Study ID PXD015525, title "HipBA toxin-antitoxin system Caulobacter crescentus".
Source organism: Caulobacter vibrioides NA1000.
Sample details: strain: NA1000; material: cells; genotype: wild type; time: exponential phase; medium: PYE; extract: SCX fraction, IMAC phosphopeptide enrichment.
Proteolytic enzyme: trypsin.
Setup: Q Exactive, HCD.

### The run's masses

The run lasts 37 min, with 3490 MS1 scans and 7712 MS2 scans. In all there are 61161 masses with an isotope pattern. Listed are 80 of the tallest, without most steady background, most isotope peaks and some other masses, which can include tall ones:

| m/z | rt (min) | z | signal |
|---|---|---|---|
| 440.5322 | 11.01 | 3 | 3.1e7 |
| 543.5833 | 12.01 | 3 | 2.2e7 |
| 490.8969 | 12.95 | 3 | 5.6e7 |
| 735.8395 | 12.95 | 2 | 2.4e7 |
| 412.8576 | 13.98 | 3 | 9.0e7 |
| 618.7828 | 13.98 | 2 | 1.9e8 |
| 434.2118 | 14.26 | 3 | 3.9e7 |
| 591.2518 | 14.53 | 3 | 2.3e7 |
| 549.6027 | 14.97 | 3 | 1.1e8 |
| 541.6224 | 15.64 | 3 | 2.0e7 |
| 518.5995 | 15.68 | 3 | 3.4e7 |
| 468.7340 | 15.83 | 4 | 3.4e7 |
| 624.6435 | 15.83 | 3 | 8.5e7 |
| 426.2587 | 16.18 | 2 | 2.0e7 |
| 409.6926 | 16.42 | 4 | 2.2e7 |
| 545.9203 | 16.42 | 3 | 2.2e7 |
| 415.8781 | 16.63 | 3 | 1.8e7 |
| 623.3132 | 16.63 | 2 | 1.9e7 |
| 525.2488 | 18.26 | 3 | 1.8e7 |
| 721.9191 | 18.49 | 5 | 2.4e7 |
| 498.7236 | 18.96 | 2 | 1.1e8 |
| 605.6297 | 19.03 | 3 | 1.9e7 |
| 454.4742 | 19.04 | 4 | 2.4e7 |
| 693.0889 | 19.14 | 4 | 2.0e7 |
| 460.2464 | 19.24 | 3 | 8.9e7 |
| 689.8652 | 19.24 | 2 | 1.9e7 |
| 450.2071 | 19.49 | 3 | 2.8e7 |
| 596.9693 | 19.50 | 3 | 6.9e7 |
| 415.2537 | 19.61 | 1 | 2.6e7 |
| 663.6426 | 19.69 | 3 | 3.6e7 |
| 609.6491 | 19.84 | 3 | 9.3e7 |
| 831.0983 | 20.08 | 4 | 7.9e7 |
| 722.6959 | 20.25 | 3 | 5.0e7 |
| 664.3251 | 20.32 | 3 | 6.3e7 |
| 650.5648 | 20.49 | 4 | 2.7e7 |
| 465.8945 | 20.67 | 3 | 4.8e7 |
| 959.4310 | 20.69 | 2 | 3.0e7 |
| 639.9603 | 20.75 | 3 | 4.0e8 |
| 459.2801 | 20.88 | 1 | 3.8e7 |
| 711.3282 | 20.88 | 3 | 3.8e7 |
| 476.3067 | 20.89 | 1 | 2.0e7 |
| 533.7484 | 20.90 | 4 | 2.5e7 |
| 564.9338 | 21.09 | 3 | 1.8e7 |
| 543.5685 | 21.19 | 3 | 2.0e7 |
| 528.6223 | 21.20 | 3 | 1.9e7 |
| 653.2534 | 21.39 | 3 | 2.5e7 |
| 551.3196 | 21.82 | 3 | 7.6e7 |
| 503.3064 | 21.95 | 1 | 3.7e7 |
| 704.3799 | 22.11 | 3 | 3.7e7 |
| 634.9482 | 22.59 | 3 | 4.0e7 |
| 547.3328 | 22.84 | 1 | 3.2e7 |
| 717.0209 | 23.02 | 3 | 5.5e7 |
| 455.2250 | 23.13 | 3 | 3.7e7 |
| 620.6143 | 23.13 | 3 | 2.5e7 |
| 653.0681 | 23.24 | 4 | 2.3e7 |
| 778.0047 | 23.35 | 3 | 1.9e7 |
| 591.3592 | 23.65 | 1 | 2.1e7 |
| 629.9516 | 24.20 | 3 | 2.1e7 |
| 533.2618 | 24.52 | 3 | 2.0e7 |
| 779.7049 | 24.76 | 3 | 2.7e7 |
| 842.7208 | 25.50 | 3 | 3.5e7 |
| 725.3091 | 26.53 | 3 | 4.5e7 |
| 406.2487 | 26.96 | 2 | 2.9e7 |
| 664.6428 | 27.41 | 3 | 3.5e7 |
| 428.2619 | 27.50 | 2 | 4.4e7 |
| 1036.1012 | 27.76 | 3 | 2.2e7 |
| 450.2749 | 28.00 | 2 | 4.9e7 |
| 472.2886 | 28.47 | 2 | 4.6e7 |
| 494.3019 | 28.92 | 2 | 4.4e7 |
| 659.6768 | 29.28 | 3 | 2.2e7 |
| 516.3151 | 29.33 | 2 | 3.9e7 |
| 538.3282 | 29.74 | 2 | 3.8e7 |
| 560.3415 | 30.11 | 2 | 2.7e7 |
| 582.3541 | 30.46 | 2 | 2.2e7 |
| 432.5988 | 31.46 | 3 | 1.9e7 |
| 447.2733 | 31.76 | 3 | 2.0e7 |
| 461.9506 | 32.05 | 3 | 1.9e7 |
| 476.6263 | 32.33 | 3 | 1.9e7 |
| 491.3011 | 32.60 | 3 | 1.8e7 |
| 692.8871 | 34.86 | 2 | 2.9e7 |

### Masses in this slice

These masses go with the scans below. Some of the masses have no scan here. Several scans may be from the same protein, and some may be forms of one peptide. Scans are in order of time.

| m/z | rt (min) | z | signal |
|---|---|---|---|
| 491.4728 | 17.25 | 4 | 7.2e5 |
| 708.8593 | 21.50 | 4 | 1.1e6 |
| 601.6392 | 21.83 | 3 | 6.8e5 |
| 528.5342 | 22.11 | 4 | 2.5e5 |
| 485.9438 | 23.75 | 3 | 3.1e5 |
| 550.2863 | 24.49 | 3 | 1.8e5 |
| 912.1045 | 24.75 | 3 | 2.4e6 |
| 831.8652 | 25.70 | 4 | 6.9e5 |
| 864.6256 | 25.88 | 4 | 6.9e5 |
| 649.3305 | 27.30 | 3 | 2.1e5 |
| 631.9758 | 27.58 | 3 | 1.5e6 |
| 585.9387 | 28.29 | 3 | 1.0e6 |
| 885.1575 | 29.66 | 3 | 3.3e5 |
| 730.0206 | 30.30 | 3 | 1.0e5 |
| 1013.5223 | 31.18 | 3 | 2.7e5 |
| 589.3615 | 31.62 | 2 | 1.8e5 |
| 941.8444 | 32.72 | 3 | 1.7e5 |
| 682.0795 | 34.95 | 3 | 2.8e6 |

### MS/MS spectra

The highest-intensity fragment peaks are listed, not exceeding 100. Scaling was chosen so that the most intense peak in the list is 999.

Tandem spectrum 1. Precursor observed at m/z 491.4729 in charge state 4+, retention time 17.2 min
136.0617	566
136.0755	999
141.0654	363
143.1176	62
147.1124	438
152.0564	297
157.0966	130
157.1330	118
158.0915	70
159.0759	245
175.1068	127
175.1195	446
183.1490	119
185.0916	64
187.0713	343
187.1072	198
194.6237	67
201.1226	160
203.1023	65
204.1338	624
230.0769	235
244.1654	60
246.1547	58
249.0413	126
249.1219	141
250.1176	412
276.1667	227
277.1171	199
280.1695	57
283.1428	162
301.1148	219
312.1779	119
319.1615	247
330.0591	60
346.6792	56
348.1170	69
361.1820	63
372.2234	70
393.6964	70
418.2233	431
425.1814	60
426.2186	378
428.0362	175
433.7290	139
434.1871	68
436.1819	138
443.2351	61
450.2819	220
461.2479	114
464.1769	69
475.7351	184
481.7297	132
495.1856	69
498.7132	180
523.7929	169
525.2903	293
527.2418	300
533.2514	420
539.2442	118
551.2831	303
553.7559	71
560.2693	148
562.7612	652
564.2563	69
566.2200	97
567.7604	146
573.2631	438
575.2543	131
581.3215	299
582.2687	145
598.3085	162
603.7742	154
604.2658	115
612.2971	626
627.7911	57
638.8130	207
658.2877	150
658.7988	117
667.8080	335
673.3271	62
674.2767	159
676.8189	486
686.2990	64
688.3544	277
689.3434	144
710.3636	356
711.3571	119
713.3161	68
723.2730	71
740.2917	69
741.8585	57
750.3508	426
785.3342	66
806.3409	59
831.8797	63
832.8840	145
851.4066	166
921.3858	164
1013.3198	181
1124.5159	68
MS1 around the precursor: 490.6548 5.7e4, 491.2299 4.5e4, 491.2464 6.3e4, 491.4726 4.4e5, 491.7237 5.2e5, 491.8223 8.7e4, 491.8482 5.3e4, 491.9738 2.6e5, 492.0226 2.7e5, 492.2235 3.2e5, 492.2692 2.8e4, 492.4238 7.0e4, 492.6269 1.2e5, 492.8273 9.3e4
Annotated peaks: 175.1195 y1+ +R, 246.1547 y2+ +A, 346.6792 y6++, 187.0713 b2+ +DA, 158.0915 y1-NH3+, 159.0759 a2+
Proposed sequence: DADFSNADINHANFQGAR
Confidence: 0.60
Competing matches: another sequence or form (0.40)
Protein: Pentapeptide repeats containing protein (CCNA_01968, A0A0H3CAS8), if the peptide is right

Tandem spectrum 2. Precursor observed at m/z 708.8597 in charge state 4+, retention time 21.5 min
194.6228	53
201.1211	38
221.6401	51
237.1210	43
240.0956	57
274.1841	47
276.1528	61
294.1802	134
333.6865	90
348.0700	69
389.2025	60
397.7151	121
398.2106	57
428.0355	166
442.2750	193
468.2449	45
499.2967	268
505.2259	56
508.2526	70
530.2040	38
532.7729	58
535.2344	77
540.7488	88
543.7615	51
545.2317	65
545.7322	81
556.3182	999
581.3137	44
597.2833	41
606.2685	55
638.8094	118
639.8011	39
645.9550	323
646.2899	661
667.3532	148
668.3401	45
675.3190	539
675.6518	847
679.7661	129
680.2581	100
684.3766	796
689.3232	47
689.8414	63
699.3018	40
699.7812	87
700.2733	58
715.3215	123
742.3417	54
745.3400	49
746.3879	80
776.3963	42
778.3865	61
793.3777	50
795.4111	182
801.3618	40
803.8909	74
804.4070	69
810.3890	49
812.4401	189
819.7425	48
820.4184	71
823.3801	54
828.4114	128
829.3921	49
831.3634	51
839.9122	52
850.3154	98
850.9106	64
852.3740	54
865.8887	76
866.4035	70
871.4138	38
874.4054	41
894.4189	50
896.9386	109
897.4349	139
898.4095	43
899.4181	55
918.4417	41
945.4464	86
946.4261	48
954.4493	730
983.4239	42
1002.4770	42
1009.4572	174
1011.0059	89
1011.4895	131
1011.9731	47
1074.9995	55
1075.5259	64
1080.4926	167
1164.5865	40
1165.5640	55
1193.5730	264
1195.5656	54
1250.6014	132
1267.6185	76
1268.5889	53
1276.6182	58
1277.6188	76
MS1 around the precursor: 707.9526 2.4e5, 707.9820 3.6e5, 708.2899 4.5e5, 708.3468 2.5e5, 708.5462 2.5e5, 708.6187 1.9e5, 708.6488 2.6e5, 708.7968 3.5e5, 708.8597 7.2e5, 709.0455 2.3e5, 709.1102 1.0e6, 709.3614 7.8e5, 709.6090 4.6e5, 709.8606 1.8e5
Annotated peaks: 274.1841 y2+ +VR, 442.2750 y4+ +PA, 221.6401 y4++, 499.2967 y5+ +G, 556.3182 y6+ +G, 684.3766 y7+ +Q, 812.4401 y8+ +Q, 820.4184 y16++, 508.2526 b4+, 793.3777 b7+ +PST, 894.4189 b8+ +T, 1009.4572 b9+ +D, 505.2259 b9++, 1080.4926 b10+ +A, 540.7488 b10++, 1193.5730 b11+ +L, 597.2833 b11++, 1250.6014 b12+ +G, 689.8414 b13++ +K, 746.3879 b14++ +L, 896.9386 b17++ +DAD, 954.4493 b18++ +D, 1011.0059 b19++ +L, 667.3532 y7-NH3+, 795.4111 y8-NH3+, 398.2106 y8-NH3++, 675.3190 b6-NH3+, 945.4464 b18-H2O++, 1002.4770 b19-NH3++, 237.1210 a2+, 897.4349 b17++ M+1
Proposed sequence: YTSRPSTTDALGKLDADDLQQGGPAVR
Confidence: 0.99
Protein: Autotransporter protein (CCNA_00290, A0A0H3C5K7)

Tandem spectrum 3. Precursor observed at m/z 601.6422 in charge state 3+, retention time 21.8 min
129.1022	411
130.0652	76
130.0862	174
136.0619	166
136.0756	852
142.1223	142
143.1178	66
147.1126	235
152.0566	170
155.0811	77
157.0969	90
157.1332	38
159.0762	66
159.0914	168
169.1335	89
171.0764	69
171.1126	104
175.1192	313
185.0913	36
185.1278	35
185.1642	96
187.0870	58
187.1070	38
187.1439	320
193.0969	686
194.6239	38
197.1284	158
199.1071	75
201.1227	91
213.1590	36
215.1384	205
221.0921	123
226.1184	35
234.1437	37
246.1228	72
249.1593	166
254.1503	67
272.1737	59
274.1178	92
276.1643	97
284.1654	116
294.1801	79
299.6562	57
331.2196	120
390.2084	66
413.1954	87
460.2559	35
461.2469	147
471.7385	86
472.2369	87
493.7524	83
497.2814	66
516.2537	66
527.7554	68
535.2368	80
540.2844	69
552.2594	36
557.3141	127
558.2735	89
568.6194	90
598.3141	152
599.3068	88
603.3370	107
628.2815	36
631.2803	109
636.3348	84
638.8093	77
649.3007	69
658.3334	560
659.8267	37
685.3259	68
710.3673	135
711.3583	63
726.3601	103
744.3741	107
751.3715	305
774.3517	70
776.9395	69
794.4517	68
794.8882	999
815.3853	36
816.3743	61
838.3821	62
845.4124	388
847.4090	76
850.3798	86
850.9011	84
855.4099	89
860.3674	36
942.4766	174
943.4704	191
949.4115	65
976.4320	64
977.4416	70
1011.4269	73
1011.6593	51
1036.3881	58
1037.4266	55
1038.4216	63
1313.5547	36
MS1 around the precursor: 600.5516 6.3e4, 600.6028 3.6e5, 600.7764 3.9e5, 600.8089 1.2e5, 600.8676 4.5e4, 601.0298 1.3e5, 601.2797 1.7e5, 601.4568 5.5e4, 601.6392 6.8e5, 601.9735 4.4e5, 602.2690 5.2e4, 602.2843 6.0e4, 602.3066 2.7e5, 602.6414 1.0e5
Annotated peaks: 175.1192 y1+ +R, 331.2196 y2+ +R, 557.3141 y4+ +PE, 493.7524 y8++, 558.2735 y9++ +E, 658.3334 y11++ +LS, 751.3715 y12++ +W, 794.8882 y13++ +S, 845.4124 y14++ +T, 215.1384 b2+ +LT, 540.2844 y4-NH3+, 197.1284 b2-H2O+, 187.1439 a2+, 159.0914 imm. W
Proposed sequence: LTSWLSEQATEPERR
Confidence: 0.99
Protein: Phosphoglycerate mutase family protein (CCNA_01413, A0A0H3C7A6)

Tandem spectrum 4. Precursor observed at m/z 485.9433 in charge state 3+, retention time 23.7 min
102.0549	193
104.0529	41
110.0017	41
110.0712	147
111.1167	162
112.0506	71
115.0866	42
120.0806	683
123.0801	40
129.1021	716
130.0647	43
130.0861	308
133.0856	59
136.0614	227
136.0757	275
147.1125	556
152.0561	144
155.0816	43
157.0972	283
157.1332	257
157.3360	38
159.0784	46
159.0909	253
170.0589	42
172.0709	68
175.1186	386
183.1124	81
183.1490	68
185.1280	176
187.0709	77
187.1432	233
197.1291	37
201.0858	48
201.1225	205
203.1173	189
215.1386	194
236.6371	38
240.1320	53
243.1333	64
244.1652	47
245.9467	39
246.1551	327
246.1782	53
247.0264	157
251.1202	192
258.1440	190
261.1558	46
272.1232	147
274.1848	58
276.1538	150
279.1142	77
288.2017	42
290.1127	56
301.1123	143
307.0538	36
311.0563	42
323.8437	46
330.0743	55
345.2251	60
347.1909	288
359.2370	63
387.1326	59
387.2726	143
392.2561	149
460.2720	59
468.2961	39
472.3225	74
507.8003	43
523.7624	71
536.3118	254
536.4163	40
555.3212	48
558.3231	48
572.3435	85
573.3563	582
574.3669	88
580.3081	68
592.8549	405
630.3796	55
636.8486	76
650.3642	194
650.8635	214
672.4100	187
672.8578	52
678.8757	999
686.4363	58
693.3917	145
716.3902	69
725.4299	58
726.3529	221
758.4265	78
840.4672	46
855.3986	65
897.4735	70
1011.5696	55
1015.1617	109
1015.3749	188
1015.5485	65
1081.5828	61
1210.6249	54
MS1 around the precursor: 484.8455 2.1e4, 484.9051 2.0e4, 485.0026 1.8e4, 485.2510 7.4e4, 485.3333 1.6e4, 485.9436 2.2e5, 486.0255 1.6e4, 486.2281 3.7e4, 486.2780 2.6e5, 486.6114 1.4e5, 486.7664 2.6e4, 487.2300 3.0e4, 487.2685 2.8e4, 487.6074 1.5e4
Annotated peaks: 147.1125 y1+ +K, 276.1538 y2+ +E, 347.1909 y3+ +A, 460.2720 y4+ +I, 630.3796 y6+ +AV, 507.8003 y9++ +RLD, 536.3118 y10++ +G, 592.8549 y11++ +L, 650.3642 y12++ +D, 678.8757 y13++ +G, 157.0972 b2+ +VG, 272.1232 b3+ +D, 897.4735 b9+, 555.3212 b11++ +VI, 130.0861 y1-NH3+, 258.1440 y2-H2O+, 840.4672 y8-H2O+, 693.3917 b7-H2O+, 129.1021 a2+, 102.0549 imm. E, 650.8635 y12++ M+1
Proposed sequence: VGDLGRLDAVIAEK
Confidence: 0.99
Protein: S-adenosylmethionine:tRNA ribosyltransferase-isomerase (queA, B8GVF3)

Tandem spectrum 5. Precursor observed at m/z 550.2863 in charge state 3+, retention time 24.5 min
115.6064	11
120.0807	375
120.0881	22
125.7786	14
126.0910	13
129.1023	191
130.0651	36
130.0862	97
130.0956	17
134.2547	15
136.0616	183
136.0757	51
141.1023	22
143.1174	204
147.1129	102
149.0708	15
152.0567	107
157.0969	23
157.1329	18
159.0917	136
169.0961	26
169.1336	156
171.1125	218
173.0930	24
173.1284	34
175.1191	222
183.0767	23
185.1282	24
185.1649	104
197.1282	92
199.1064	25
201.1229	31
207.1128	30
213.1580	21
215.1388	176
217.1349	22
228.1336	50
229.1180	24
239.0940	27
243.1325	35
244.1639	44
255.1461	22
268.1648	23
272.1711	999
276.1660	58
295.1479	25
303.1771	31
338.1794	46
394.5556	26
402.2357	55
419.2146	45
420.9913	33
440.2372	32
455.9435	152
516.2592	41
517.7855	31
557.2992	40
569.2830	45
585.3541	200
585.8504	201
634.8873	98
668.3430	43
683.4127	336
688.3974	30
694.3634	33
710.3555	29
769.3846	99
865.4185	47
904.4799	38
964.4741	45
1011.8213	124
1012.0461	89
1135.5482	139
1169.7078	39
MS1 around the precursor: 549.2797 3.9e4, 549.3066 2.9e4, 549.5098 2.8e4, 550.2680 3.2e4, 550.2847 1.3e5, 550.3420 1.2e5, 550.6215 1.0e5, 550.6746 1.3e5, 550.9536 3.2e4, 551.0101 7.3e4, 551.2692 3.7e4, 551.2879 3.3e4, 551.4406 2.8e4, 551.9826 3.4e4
Annotated peaks: 175.1191 y1+ +R, 272.1711 y2+ +P, 557.2992 y5+ +GID, 243.1325 b2+ +LE, 865.4185 b7+, 964.4741 b8+ +V, 255.1461 y2-NH3+, 668.3430 y6-NH3+, 215.1388 a2+, 120.0807 imm. F
Proposed sequence: LEGDRFFVQGIDPR
Confidence: 0.90
Protein: Tellurium resistance protein terC (CCNA_03796, A0A0H3CD83)

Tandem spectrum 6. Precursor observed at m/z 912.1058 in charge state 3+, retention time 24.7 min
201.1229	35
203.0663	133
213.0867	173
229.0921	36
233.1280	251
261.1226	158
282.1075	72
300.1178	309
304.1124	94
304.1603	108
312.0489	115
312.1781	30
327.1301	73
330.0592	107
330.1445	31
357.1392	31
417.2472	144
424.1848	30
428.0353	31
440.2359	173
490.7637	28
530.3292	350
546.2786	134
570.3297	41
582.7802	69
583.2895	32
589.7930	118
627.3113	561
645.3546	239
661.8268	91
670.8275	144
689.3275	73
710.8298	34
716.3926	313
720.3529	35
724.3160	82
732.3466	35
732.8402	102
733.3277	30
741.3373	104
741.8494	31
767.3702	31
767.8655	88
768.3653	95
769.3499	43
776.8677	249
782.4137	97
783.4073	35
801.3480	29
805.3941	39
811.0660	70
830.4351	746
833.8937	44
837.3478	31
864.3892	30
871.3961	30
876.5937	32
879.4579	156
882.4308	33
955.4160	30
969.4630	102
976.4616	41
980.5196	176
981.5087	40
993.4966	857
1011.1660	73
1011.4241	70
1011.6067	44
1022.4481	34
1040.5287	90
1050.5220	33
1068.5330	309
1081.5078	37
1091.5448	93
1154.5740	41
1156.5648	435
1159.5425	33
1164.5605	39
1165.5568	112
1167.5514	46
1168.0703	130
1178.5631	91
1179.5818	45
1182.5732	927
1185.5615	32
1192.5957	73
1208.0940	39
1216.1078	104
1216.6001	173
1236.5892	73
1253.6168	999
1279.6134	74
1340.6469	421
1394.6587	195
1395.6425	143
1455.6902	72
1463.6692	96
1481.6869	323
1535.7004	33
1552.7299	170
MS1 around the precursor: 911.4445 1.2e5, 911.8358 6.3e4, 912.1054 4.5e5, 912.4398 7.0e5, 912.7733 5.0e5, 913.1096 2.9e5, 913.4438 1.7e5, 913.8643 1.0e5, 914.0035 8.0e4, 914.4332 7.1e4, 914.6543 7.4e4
Annotated peaks: 304.1603 y2+ +ER, 417.2472 y3+ +L, 530.3292 y4+ +L, 645.3546 y5+ +D, 716.3926 y6+ +A, 830.4351 y7+ +N, 993.4966 y8+ +Y, 1156.5648 y9+ +Y, 1253.6168 y10+ +P, 627.3113 y10++, 1340.6469 y11+ +S, 670.8275 y11++, 1455.6902 y12+ +D, 1552.7299 y13+ +P, 776.8677 y13++, 833.8937 y14++ +N, 1216.1078 y21++, 811.0660 y21+++, 203.0663 b2+ +SD, 304.1124 b3+ +T, 769.3499 b7+, 882.4308 b8+ +L, 969.4630 b9+ +S, 1068.5330 b10+ +V, 1182.5732 b11+ +N, 1279.6134 b12+ +P, 1394.6587 b13+ +D, 1481.6869 b14+ +S, 741.3373 b14++, 871.3961 b16++ +PY, 1159.5425 b21++, 976.4616 y8-NH3+, 1236.5892 y10-NH3+, 661.8268 y11-H2O++, 1535.7004 y13-NH3+, 767.8655 y13-H2O++, 1050.5220 b10-H2O+, 1164.5605 b11-H2O+, 1165.5568 b11-NH3+, 582.7802 b11-H2O++, 1463.6692 b14-H2O+, 732.3466 b14-H2O++, 732.8402 b14-NH3++, 1154.5740 a11+, 201.1229 internal LS, 213.0867 internal PD, 233.1280 internal PY-CO, 261.1226 internal PY, 282.1075 internal PDS-H2O, 300.1178 internal PDS, 327.1301 internal NPD, 424.1848 internal PYY, 768.3653 y13-H2O++ M+1, 1216.6001 y21++ M+1
Proposed sequence: SDTPPDRLSVNPDSPYYNADLLER
Confidence: 0.99
Protein: Glutathione peroxidase (CCNA_02273, A0A0H3CBN3)

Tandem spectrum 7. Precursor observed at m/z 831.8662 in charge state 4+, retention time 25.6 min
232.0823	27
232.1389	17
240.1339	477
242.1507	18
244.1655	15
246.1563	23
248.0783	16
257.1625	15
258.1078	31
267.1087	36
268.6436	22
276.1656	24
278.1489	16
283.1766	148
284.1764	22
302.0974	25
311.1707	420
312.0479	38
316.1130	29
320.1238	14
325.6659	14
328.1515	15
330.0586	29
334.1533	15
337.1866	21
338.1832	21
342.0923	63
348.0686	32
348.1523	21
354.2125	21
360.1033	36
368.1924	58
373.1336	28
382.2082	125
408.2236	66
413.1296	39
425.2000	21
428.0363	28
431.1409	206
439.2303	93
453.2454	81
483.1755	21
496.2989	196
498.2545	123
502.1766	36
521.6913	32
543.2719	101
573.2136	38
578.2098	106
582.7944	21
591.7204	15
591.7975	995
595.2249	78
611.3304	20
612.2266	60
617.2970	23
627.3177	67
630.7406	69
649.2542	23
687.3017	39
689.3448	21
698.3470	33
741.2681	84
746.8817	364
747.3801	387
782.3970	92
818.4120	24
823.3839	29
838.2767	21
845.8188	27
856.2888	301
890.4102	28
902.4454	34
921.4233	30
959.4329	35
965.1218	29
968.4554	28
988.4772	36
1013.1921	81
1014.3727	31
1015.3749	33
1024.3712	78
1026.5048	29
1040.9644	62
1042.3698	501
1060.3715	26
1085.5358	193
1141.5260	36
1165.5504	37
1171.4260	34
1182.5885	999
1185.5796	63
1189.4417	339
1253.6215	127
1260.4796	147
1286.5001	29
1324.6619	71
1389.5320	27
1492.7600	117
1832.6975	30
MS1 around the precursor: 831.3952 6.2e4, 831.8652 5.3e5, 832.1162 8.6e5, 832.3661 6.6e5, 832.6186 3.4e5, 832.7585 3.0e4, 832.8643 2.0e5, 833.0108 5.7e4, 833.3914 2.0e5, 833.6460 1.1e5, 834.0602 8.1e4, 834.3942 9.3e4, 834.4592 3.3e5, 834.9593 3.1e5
Annotated peaks: 246.1563 y2+ +AR, 496.2989 y4+ +HI, 611.3304 y5+ +D, 988.4772 y8+ +TEF, 1085.5358 y9+ +P, 543.2719 y9++, 1182.5885 y10+ +P, 591.7975 y10++, 1253.6215 y11+ +A, 627.3177 y11++, 1324.6619 y12+ +A, 698.3470 y13++ +A, 1492.7600 y14+ +P, 746.8817 y14++, 498.2545 y14+++, 782.3970 y15++ +A, 968.4554 y19++, 267.1087 b2+ +HE, 612.2266 b5+ +TDE, 741.2681 b6+ +E, 856.2888 b7+ +D, 1042.3698 b8+ +W, 521.6913 b8++, 1189.4417 b9+ +F, 595.2249 b9++, 1260.4796 b10+ +A, 630.7406 b10++, 1389.5320 b11+ +E, 845.8188 b14++ +DDA, 1832.6975 b16+ +AA, 1165.5504 y10-NH3+, 582.7944 y10-H2O++, 689.3448 y13-H2O++, 902.4454 y18-NH3++, 838.2767 b7-H2O+, 1024.3712 b8-H2O+, 1171.4260 b9-H2O+, 1014.3727 a8+, 240.1339 internal AAP, 258.1078 internal DAA, 302.0974 internal DDA, 311.1707 internal AAAP, 316.1130 internal AED, 328.1515 internal PTE, 334.1533 internal WF, 337.1866 internal AAPP, 342.0923 internal EDD-H2O, 348.1523 internal FAE, 360.1033 internal EDD, 373.1336 internal DDAA, 408.2236 internal PAAAP, 425.2000 internal PPTE, 431.1409 internal AEDD, 687.3017 internal PPTEFD, 747.3801 y14++ M+1, 1015.3749 a8+ M+1
Proposed sequence: HETDEEDWFAEDDAAAPAAAPPTEFDHIAR
Confidence: 0.99
Protein: Thiamine-monophosphate kinase (thiL, Q9A8J2)

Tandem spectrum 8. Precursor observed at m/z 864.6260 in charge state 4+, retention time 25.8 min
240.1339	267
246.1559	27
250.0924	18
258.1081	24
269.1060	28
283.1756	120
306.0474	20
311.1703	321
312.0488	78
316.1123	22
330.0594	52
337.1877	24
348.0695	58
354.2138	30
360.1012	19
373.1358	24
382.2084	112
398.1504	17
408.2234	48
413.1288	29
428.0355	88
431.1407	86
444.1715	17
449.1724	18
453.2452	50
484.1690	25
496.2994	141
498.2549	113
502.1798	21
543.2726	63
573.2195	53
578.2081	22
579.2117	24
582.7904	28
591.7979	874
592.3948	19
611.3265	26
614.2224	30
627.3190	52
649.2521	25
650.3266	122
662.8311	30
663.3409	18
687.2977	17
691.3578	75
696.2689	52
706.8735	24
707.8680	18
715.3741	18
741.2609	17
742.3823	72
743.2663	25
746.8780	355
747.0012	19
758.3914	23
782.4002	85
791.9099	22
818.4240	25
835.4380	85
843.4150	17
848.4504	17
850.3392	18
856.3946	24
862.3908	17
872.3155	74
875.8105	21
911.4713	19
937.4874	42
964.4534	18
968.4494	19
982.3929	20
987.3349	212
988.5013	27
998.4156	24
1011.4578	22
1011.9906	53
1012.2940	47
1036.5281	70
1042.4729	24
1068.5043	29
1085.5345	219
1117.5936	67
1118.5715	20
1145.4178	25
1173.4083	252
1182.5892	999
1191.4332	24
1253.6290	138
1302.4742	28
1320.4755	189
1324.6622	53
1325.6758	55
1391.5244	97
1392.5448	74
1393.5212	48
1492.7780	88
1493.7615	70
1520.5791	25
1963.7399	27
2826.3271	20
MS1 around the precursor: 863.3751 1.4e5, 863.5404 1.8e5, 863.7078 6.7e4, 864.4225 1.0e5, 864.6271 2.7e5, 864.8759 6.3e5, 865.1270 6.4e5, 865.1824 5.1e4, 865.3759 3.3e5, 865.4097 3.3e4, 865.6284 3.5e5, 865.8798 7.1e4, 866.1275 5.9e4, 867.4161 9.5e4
Compared with scan 7, the neutral mass is about 131.04 Da heavier. The peaks in common include scan 7's y10++, y11+, y11++, y12+, y14++, y14+++, y15++ and y19++. Shifted by that mass: that scan's b2+ to 398.1504 (b3+ here), b5+ to 743.2663 (b6+ here), b6+ to 872.3155 (b7+ here), b7+ to 987.3349 (b8+ here), b8+ to 1173.4083 (b9+ here).
Annotated peaks: 246.1559 y2+ +AR, 496.2994 y4+ +HI, 611.3265 y5+ +D, 758.3914 y6+ +F, 1085.5345 y9+ +PTE, 543.2726 y9++, 1182.5892 y10+ +P, 591.7979 y10++, 1253.6290 y11+ +A, 627.3190 y11++, 1324.6622 y12+ +A, 662.8311 y12++, 746.8780 y14++ +PA, 498.2549 y14+++, 782.4002 y15++ +A, 968.4494 y19++, 1068.5043 y21++ +AE, 269.1060 b2+ +MH, 398.1504 b3+ +E, 614.2224 b5+ +TD, 743.2663 b6+ +E, 872.3155 b7+ +E, 987.3349 b8+ +D, 1173.4083 b9+ +W, 1320.4755 b10+ +F, 1391.5244 b11+ +A, 696.2689 b11++, 1520.5791 b12+ +E, 875.8105 b14++ +DD, 1963.7399 b17+ +AAA, 582.7904 y10-H2O++, 578.2081 b9-H2O++, 1302.4742 b10-H2O+, 1145.4178 a9+, 240.1339 internal AAP, 258.1081 internal DAA, 311.1703 internal AAAP, 316.1123 internal AED, 337.1877 internal AAPP, 360.1012 internal EDD, 373.1358 internal DDAA, 408.2234 internal PAAAP, 431.1407 internal AEDD, 687.2977 internal PPTEFD, 1325.6758 y12+ M+1
Proposed sequence: MHETDEEDWFAEDDAAAPAAAPPTEFDHIAR
Confidence: 0.99
Protein: Thiamine-monophosphate kinase (thiL, Q9A8J2)

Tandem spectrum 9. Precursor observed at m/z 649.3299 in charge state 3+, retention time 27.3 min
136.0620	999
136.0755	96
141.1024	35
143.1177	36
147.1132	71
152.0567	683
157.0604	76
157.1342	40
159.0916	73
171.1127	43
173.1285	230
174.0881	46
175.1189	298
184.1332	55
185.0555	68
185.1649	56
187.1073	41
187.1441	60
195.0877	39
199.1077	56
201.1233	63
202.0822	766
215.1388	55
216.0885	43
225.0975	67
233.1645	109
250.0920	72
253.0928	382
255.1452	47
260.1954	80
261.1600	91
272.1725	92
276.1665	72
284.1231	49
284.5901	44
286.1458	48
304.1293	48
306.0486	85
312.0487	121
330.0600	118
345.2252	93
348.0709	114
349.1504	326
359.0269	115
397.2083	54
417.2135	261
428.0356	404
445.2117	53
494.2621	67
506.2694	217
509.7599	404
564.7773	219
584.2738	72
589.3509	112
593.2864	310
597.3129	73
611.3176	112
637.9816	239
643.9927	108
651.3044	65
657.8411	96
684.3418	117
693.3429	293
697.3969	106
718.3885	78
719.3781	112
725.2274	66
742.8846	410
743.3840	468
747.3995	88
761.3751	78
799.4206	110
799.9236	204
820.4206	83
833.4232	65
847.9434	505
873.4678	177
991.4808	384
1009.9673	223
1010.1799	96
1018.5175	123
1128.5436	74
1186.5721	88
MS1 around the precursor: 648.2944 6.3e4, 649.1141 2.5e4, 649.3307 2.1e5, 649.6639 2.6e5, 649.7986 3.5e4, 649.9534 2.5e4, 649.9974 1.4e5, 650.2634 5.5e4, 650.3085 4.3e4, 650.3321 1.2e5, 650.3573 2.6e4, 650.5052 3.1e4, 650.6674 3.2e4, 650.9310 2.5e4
Annotated peaks: 175.1189 y1+ +R, 272.1725 y2+ +P, 589.3509 y5+ +GLF, 718.3885 y6+ +E, 833.4232 y7+ +D, 417.2135 y7++, 991.4808 y9+ +GT, 1128.5436 y10+ +H, 564.7773 y10++, 593.2864 y11++ +G, 693.3429 y13++ +SI, 742.8846 y14++ +V, 799.4206 y15++ +I, 202.0822 b2+ +SN, 349.1504 b3+ +F, 255.1452 y2-NH3+, 584.2738 y11-H2O++, 684.3418 y13-H2O++, 185.0555 b2-NH3+, 445.2117 b4-NH3+, 174.0881 a2+, 743.3840 y14++ M+1, 799.9236 y15++ M+1
Proposed sequence: SNFIVSIGHGTDEGLFPR
Confidence: 0.99
Protein: Putative NADH dehydrogenase/NAD(P)H nitroreductase CCNA_00059 (CCNA_00059, B8GXF0)

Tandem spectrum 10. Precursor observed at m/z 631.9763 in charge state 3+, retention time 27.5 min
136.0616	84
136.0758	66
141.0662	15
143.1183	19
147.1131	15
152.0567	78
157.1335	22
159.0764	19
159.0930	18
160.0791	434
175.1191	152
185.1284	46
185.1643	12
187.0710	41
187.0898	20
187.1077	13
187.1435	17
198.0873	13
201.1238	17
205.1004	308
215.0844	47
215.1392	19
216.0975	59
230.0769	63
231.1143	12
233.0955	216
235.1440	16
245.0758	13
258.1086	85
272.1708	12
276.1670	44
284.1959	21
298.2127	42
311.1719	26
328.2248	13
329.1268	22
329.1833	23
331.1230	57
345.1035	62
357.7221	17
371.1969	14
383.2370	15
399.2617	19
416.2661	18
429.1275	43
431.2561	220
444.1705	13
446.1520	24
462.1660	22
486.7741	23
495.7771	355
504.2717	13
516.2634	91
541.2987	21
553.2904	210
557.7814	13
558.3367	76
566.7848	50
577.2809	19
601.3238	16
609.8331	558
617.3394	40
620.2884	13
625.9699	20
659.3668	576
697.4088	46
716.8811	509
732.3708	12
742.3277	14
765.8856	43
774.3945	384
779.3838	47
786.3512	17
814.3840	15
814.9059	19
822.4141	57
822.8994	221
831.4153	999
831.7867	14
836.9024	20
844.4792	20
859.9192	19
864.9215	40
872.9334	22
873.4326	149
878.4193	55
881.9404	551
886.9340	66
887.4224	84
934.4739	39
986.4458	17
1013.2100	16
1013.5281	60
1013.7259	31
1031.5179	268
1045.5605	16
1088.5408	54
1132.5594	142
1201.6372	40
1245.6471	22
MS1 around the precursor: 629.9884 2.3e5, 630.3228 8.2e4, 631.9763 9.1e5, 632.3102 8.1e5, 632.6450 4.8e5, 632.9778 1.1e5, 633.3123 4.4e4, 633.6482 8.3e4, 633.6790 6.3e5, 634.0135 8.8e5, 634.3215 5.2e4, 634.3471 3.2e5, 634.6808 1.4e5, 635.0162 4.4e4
Annotated peaks: 175.1191 y1+ +R, 416.2661 y4+ +GAL, 558.3367 y6+ +AA, 357.7221 y7++ +R, 431.2561 y8++ +F, 495.7771 y9++ +E, 553.2904 y10++ +D, 609.8331 y11++ +L, 659.3668 y12++ +V, 716.8811 y13++ +D, 774.3945 y14++ +D, 831.4153 y15++ +N, 881.9404 y16++ +T, 233.0955 b2+ +MT, 462.1660 b4+ +ND, 697.4088 y7-NH3+, 844.4792 y8-NH3+, 486.7741 y9-H2O++, 1088.5408 y10-NH3+, 1201.6372 y11-NH3+, 601.3238 y11-NH3++, 765.8856 y14-NH3++, 822.4141 y15-H2O++, 822.8994 y15-NH3++, 872.9334 y16-H2O++, 873.4326 y16-NH3++, 215.0844 b2-H2O+, 329.1268 b3-H2O+, 205.1004 a2+, 625.9699 prec-H2O+++, 157.1335 internal AL-CO, 185.1284 internal AL, 198.0873 internal TN-H2O, 216.0975 internal TN, 230.0769 internal ND, 245.0758 internal DE, 331.1230 internal TND, 345.1035 internal NDD, 444.1705 internal NDDV, 446.1520 internal TNDD
Proposed sequence: MTNDDVLDEFRAAGALR
Confidence: 0.99
Protein: Orotate phosphoribosyltransferase (pyrE, B8H621)

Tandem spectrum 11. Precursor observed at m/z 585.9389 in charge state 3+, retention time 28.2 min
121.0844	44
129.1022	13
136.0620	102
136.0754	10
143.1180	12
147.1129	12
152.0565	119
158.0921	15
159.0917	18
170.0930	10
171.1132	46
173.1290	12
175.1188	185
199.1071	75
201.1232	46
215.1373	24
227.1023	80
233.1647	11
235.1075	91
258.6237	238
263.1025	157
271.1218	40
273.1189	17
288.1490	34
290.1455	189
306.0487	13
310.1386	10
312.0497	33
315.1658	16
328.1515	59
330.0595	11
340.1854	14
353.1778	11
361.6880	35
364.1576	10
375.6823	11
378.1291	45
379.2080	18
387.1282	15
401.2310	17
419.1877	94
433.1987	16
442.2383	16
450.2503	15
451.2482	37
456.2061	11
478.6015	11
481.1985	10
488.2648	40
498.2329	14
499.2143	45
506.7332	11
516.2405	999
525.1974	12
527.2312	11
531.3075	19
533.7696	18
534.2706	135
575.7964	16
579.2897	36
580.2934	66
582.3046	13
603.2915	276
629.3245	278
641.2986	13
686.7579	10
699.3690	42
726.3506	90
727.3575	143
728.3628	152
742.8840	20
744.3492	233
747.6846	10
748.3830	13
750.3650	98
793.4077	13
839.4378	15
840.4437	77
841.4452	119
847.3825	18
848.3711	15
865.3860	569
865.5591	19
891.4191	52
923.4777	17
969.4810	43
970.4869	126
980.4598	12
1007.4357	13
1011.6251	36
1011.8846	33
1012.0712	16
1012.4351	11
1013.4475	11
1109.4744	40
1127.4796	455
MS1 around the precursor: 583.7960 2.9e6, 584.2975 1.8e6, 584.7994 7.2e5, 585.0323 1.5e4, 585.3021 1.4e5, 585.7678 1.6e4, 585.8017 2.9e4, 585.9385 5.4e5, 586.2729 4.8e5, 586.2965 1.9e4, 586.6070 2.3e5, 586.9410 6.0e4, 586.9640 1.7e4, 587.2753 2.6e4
Annotated peaks: 175.1188 y1+ +R, 290.1455 y2+ +D, 419.1877 y3+ +E, 516.2405 y4+ +P, 258.6237 y4++, 629.3245 y5+ +L, 315.1658 y5++, 744.3492 y6+ +D, 891.4191 y7+ +F, 288.1490 b2+ +MR, 401.2310 b3+ +L, 488.2648 b4+ +S, 603.2915 b5+ +D, 750.3650 b6+ +F, 375.6823 b6++, 865.3860 b7+ +D, 433.1987 b7++, 506.7332 b8++ +F, 1127.4796 b9+ +D, 158.0921 y1-NH3+, 273.1189 y2-NH3+, 498.2329 y4-H2O+, 499.2143 y4-NH3+, 271.1218 b2-NH3+, 847.3825 b7-H2O+, 1109.4744 b9-H2O+, 173.1290 internal LS-CO, 199.1071 internal PE-CO, 201.1232 internal LS, 227.1023 internal PE, 235.1075 internal DF-CO, 263.1025 internal DF, 340.1854 internal LPE, 378.1291 internal DFD, 525.1974 internal DFDF
Proposed sequence: MRLSDFDFDLPEDR
Confidence: 0.99
Protein: S-adenosylmethionine:tRNA ribosyltransferase-isomerase (queA, B8GVF3)

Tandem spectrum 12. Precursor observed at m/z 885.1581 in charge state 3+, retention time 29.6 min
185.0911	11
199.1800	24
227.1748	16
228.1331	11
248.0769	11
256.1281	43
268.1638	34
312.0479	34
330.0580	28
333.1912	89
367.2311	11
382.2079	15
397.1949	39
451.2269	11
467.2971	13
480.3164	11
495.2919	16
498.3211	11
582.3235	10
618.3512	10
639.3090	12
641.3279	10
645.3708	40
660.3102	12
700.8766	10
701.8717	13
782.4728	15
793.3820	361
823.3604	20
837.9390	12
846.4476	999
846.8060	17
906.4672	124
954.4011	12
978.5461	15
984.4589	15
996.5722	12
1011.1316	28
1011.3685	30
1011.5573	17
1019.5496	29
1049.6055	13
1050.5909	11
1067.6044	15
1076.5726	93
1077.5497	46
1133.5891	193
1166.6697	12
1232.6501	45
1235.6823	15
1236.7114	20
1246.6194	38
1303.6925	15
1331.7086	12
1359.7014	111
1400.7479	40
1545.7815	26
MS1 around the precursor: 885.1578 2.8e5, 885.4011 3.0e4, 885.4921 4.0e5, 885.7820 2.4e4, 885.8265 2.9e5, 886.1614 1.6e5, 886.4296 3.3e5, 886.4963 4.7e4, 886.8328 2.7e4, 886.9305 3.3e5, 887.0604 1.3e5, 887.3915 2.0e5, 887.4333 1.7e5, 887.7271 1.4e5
Annotated peaks: 639.3090 y5+, 793.3820 y7+ +PG, 397.1949 y7++, 906.4672 y8+ +I, 1019.5496 y9+ +I, 1076.5726 y10+ +G, 1133.5891 y11+ +G, 1232.6501 y12+ +V, 1303.6925 y13+ +A, 1400.7479 y14+ +P, 700.8766 y14++, 227.1748 b2+ +II, 498.3211 b5+ +ATV, 782.4728 b8+ +GQV, 996.5722 b10+ +DV, 1067.6044 b11+ +A, 1166.6697 b12+ +V, 480.3164 b5-H2O+, 978.5461 b10-H2O+, 1049.6055 b11-H2O+, 1050.5909 b11-NH3+, 1235.6823 b13-H2O+, 199.1800 a2+, 228.1331 internal AVG, 256.1281 internal SPA, 268.1638 internal PAV, 382.2079 internal PAVGG, 495.2919 internal PAVGGI
Proposed sequence: IIATVGQVDVAVSPAVGGIIPGYETAR
Confidence: 0.99
Protein: Orotate phosphoribosyltransferase (pyrE, B8H621)

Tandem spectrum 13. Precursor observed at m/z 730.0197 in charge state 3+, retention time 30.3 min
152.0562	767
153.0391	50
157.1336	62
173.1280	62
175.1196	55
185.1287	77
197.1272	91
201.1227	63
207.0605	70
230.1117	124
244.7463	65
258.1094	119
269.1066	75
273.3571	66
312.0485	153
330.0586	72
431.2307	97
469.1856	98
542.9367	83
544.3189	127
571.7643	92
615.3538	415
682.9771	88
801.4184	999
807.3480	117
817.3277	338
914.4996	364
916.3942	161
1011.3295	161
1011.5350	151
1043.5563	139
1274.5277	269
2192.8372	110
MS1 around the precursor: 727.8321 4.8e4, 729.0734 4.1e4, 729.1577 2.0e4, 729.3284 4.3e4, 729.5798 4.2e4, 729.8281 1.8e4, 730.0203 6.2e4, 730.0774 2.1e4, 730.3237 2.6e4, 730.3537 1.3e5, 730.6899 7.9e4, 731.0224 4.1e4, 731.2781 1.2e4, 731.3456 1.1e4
Annotated peaks: 175.1196 y1+ +R, 431.2307 y4+ +NAA, 544.3189 y5+ +L, 615.3538 y6+ +A, 801.4184 y8+ +AD, 914.4996 y9+ +I, 1043.5563 y10+ +E, 269.1066 b2+ +MH, 469.1856 b4+ +AE, 817.3277 b7+ +YGQ, 916.3942 b8+ +V, 1274.5277 b11+ +TQE, 157.1336 internal IA-CO, 173.1280 internal VT-CO, 185.1287 internal IA, 201.1227 internal VT, 230.1117 internal TQ, 258.1094 internal QE
Proposed sequence: MHAEYGQVTQEIADALNAAR
Confidence: 0.99
Protein: S-adenosylmethionine:tRNA ribosyltransferase-isomerase (queA, B8GVF3)

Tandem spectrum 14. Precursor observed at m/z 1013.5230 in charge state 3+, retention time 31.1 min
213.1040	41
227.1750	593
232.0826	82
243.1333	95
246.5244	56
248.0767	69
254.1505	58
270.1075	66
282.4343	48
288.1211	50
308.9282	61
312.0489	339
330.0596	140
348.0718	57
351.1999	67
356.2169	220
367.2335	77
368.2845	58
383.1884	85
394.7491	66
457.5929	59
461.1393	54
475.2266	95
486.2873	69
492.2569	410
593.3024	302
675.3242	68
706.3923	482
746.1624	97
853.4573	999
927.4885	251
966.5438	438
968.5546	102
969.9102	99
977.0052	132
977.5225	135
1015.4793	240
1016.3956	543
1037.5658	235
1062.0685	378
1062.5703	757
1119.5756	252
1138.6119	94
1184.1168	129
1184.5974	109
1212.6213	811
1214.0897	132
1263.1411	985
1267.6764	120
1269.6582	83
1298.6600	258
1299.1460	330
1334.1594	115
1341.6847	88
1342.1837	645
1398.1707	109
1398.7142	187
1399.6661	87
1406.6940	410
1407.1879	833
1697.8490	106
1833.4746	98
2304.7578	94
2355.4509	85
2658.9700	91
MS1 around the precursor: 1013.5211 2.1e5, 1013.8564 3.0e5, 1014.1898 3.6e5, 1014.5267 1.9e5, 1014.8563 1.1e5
Annotated peaks: 492.2569 y4+, 593.3024 y5+ +T, 706.3923 y6+ +I, 853.4573 y7+ +F, 966.5438 y8+ +I, 1037.5658 y9+ +A, 1138.6119 y10+ +T, 1267.6764 y11+ +E, 1697.8490 y15+, 927.4885 y16++ +R, 977.0052 y17++ +V, 1062.0685 y19++ +GI, 1119.5756 y20++ +D, 1184.1168 y21++ +E, 1212.6213 y22++ +G, 1263.1411 y23++ +T, 1298.6600 y24++ +A, 1342.1837 y25++ +S, 1406.6940 y26++ +E, 227.1750 b2+ +LL, 356.2169 b3+ +E, 1341.6847 b13+, 475.2266 y4-NH3+, 1398.1707 y26-NH3++, 243.1333 internal LE, 270.1075 internal ESA-H2O, 288.1211 internal ESA, 1062.5703 y19++ M+1, 1407.1879 y26++ M+1
Proposed sequence: LLESATGEDGIVRPFADETAIFITPGYR
Confidence: 0.99
Protein: S-adenosylmethionine:tRNA ribosyltransferase-isomerase (queA, B8GVF3)

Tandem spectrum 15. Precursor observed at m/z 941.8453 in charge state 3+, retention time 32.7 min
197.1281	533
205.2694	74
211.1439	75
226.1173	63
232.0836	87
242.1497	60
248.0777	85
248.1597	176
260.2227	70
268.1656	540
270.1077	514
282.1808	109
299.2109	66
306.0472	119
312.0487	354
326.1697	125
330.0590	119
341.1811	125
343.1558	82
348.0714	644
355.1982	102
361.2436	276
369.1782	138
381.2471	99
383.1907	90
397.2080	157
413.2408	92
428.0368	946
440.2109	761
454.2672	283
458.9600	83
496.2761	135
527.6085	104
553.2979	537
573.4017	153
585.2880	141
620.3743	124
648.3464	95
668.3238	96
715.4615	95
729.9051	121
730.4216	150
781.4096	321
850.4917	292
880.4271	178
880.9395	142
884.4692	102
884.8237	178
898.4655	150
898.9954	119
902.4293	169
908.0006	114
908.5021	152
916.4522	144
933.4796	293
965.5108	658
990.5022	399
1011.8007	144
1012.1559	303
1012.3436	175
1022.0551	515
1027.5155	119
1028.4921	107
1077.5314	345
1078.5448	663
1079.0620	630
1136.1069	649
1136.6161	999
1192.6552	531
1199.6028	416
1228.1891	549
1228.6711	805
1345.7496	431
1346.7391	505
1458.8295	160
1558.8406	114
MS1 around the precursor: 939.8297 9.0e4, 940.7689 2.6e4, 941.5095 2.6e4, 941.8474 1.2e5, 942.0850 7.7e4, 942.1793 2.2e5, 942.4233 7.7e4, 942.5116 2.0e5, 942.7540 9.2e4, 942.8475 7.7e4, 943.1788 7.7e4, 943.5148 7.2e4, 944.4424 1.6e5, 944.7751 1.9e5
Annotated peaks: 248.1597 y2+ +TK, 361.2436 y3+ +I, 573.4017 y5+ +LV, 908.5021 y8+ +GYD, 1345.7496 y12+, 1458.8295 y13+ +L, 729.9051 y13++, 850.4917 y16++ +AAV, 908.0006 y17++ +D, 965.5108 y18++ +D, 1022.0551 y19++ +L, 1136.1069 y21++ +DL, 1192.6552 y22++ +L, 1228.1891 y23++ +A, 270.1077 b3+ +GDP, 369.1782 b4+ +V, 440.2109 b5+ +A, 553.2979 b6+ +L, 668.3238 b7+ +D, 781.4096 b8+ +L, 898.9954 y17-H2O++, 341.1811 a4+, 242.1497 internal AAV, 268.1656 internal PVA, 381.2471 internal PVAL, 383.1907 internal DPVA, 413.2408 internal ALDL, 496.2761 internal PVALD, 1136.6161 y21++ M+1
Proposed sequence: GDPVALDLLDDAAVLPSRPGYDLVITK
Confidence: 0.99
Protein: Thiamine-monophosphate kinase (thiL, Q9A8J2)

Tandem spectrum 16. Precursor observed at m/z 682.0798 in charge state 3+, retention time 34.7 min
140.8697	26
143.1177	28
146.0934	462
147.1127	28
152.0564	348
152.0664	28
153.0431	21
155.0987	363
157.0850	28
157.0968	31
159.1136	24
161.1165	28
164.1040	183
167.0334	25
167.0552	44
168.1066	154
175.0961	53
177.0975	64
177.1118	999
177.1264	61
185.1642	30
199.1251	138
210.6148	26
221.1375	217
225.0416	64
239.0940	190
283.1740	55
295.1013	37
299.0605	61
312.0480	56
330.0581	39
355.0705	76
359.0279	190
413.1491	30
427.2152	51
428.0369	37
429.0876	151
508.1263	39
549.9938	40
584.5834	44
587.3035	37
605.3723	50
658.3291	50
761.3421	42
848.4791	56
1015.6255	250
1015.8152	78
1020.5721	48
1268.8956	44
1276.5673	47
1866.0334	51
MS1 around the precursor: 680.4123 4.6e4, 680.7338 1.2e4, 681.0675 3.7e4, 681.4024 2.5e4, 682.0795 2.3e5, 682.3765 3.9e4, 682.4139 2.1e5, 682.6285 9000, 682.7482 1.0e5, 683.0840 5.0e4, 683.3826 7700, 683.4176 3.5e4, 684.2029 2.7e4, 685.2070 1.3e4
Annotated peaks: no ion series assigned
Proposed sequence: not identified

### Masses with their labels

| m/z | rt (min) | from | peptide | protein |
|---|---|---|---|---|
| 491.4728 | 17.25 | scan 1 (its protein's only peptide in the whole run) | DADFSNADINHANFQGAR (uncertain) | Pentapeptide repeats containing protein (A0A0H3CAS8), if the peptide is right (rests on one peptide) |
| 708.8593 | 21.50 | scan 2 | YTSRPSTTDALGKLDADDLQQGGPAVR | Autotransporter protein (A0A0H3C5K7) |
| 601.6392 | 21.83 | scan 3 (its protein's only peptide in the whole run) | LTSWLSEQATEPERR | Phosphoglycerate mutase family protein (A0A0H3C7A6) (rests on one peptide) |
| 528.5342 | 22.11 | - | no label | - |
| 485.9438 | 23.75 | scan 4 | VGDLGRLDAVIAEK | queA |
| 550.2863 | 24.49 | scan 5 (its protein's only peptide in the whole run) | LEGDRFFVQGIDPR | Tellurium resistance protein terC (A0A0H3CD83) (rests on one peptide) |
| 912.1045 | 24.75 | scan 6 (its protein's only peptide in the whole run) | SDTPPDRLSVNPDSPYYNADLLER | Glutathione peroxidase (A0A0H3CBN3) (rests on one peptide) |
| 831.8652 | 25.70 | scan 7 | HETDEEDWFAEDDAAAPAAAPPTEFDHIAR | thiL |
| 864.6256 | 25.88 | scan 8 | MHETDEEDWFAEDDAAAPAAAPPTEFDHIAR | thiL |
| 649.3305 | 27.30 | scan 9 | SNFIVSIGHGTDEGLFPR | CCNA_00059 |
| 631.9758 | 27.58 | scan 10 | MTNDDVLDEFRAAGALR | pyrE |
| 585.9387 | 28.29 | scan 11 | MRLSDFDFDLPEDR | queA |
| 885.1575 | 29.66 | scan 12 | IIATVGQVDVAVSPAVGGIIPGYETAR | pyrE |
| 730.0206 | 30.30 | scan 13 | MHAEYGQVTQEIADALNAAR | queA |
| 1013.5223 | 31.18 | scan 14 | LLESATGEDGIVRPFADETAIFITPGYR | queA |
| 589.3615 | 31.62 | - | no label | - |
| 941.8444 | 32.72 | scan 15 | GDPVALDLLDDAAVLPSRPGYDLVITK | thiL |
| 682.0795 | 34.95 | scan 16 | probably an ethoxylated polymer, in a series 44.026 Da apart in neutral mass | - |

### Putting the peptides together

- Scans 4, 11, 13 and 14: 4 peptides of S-adenosylmethionine:tRNA ribosyltransferase-isomerase (queA, B8GVF3). These scans cover residues 1-14, 124-137, 244-263 and 279-306 of its 366 residues.
- Scans 7, 8 and 15: 3 peptides of Thiamine-monophosphate kinase (thiL, Q9A8J2). These scans cover residues 10-40 and 48-74 of its 352 residues.
- Scans 10 and 12: 2 peptides of Orotate phosphoribosyltransferase (pyrE, B8H621). These scans cover residues 1-17 and 56-82 of its 194 residues.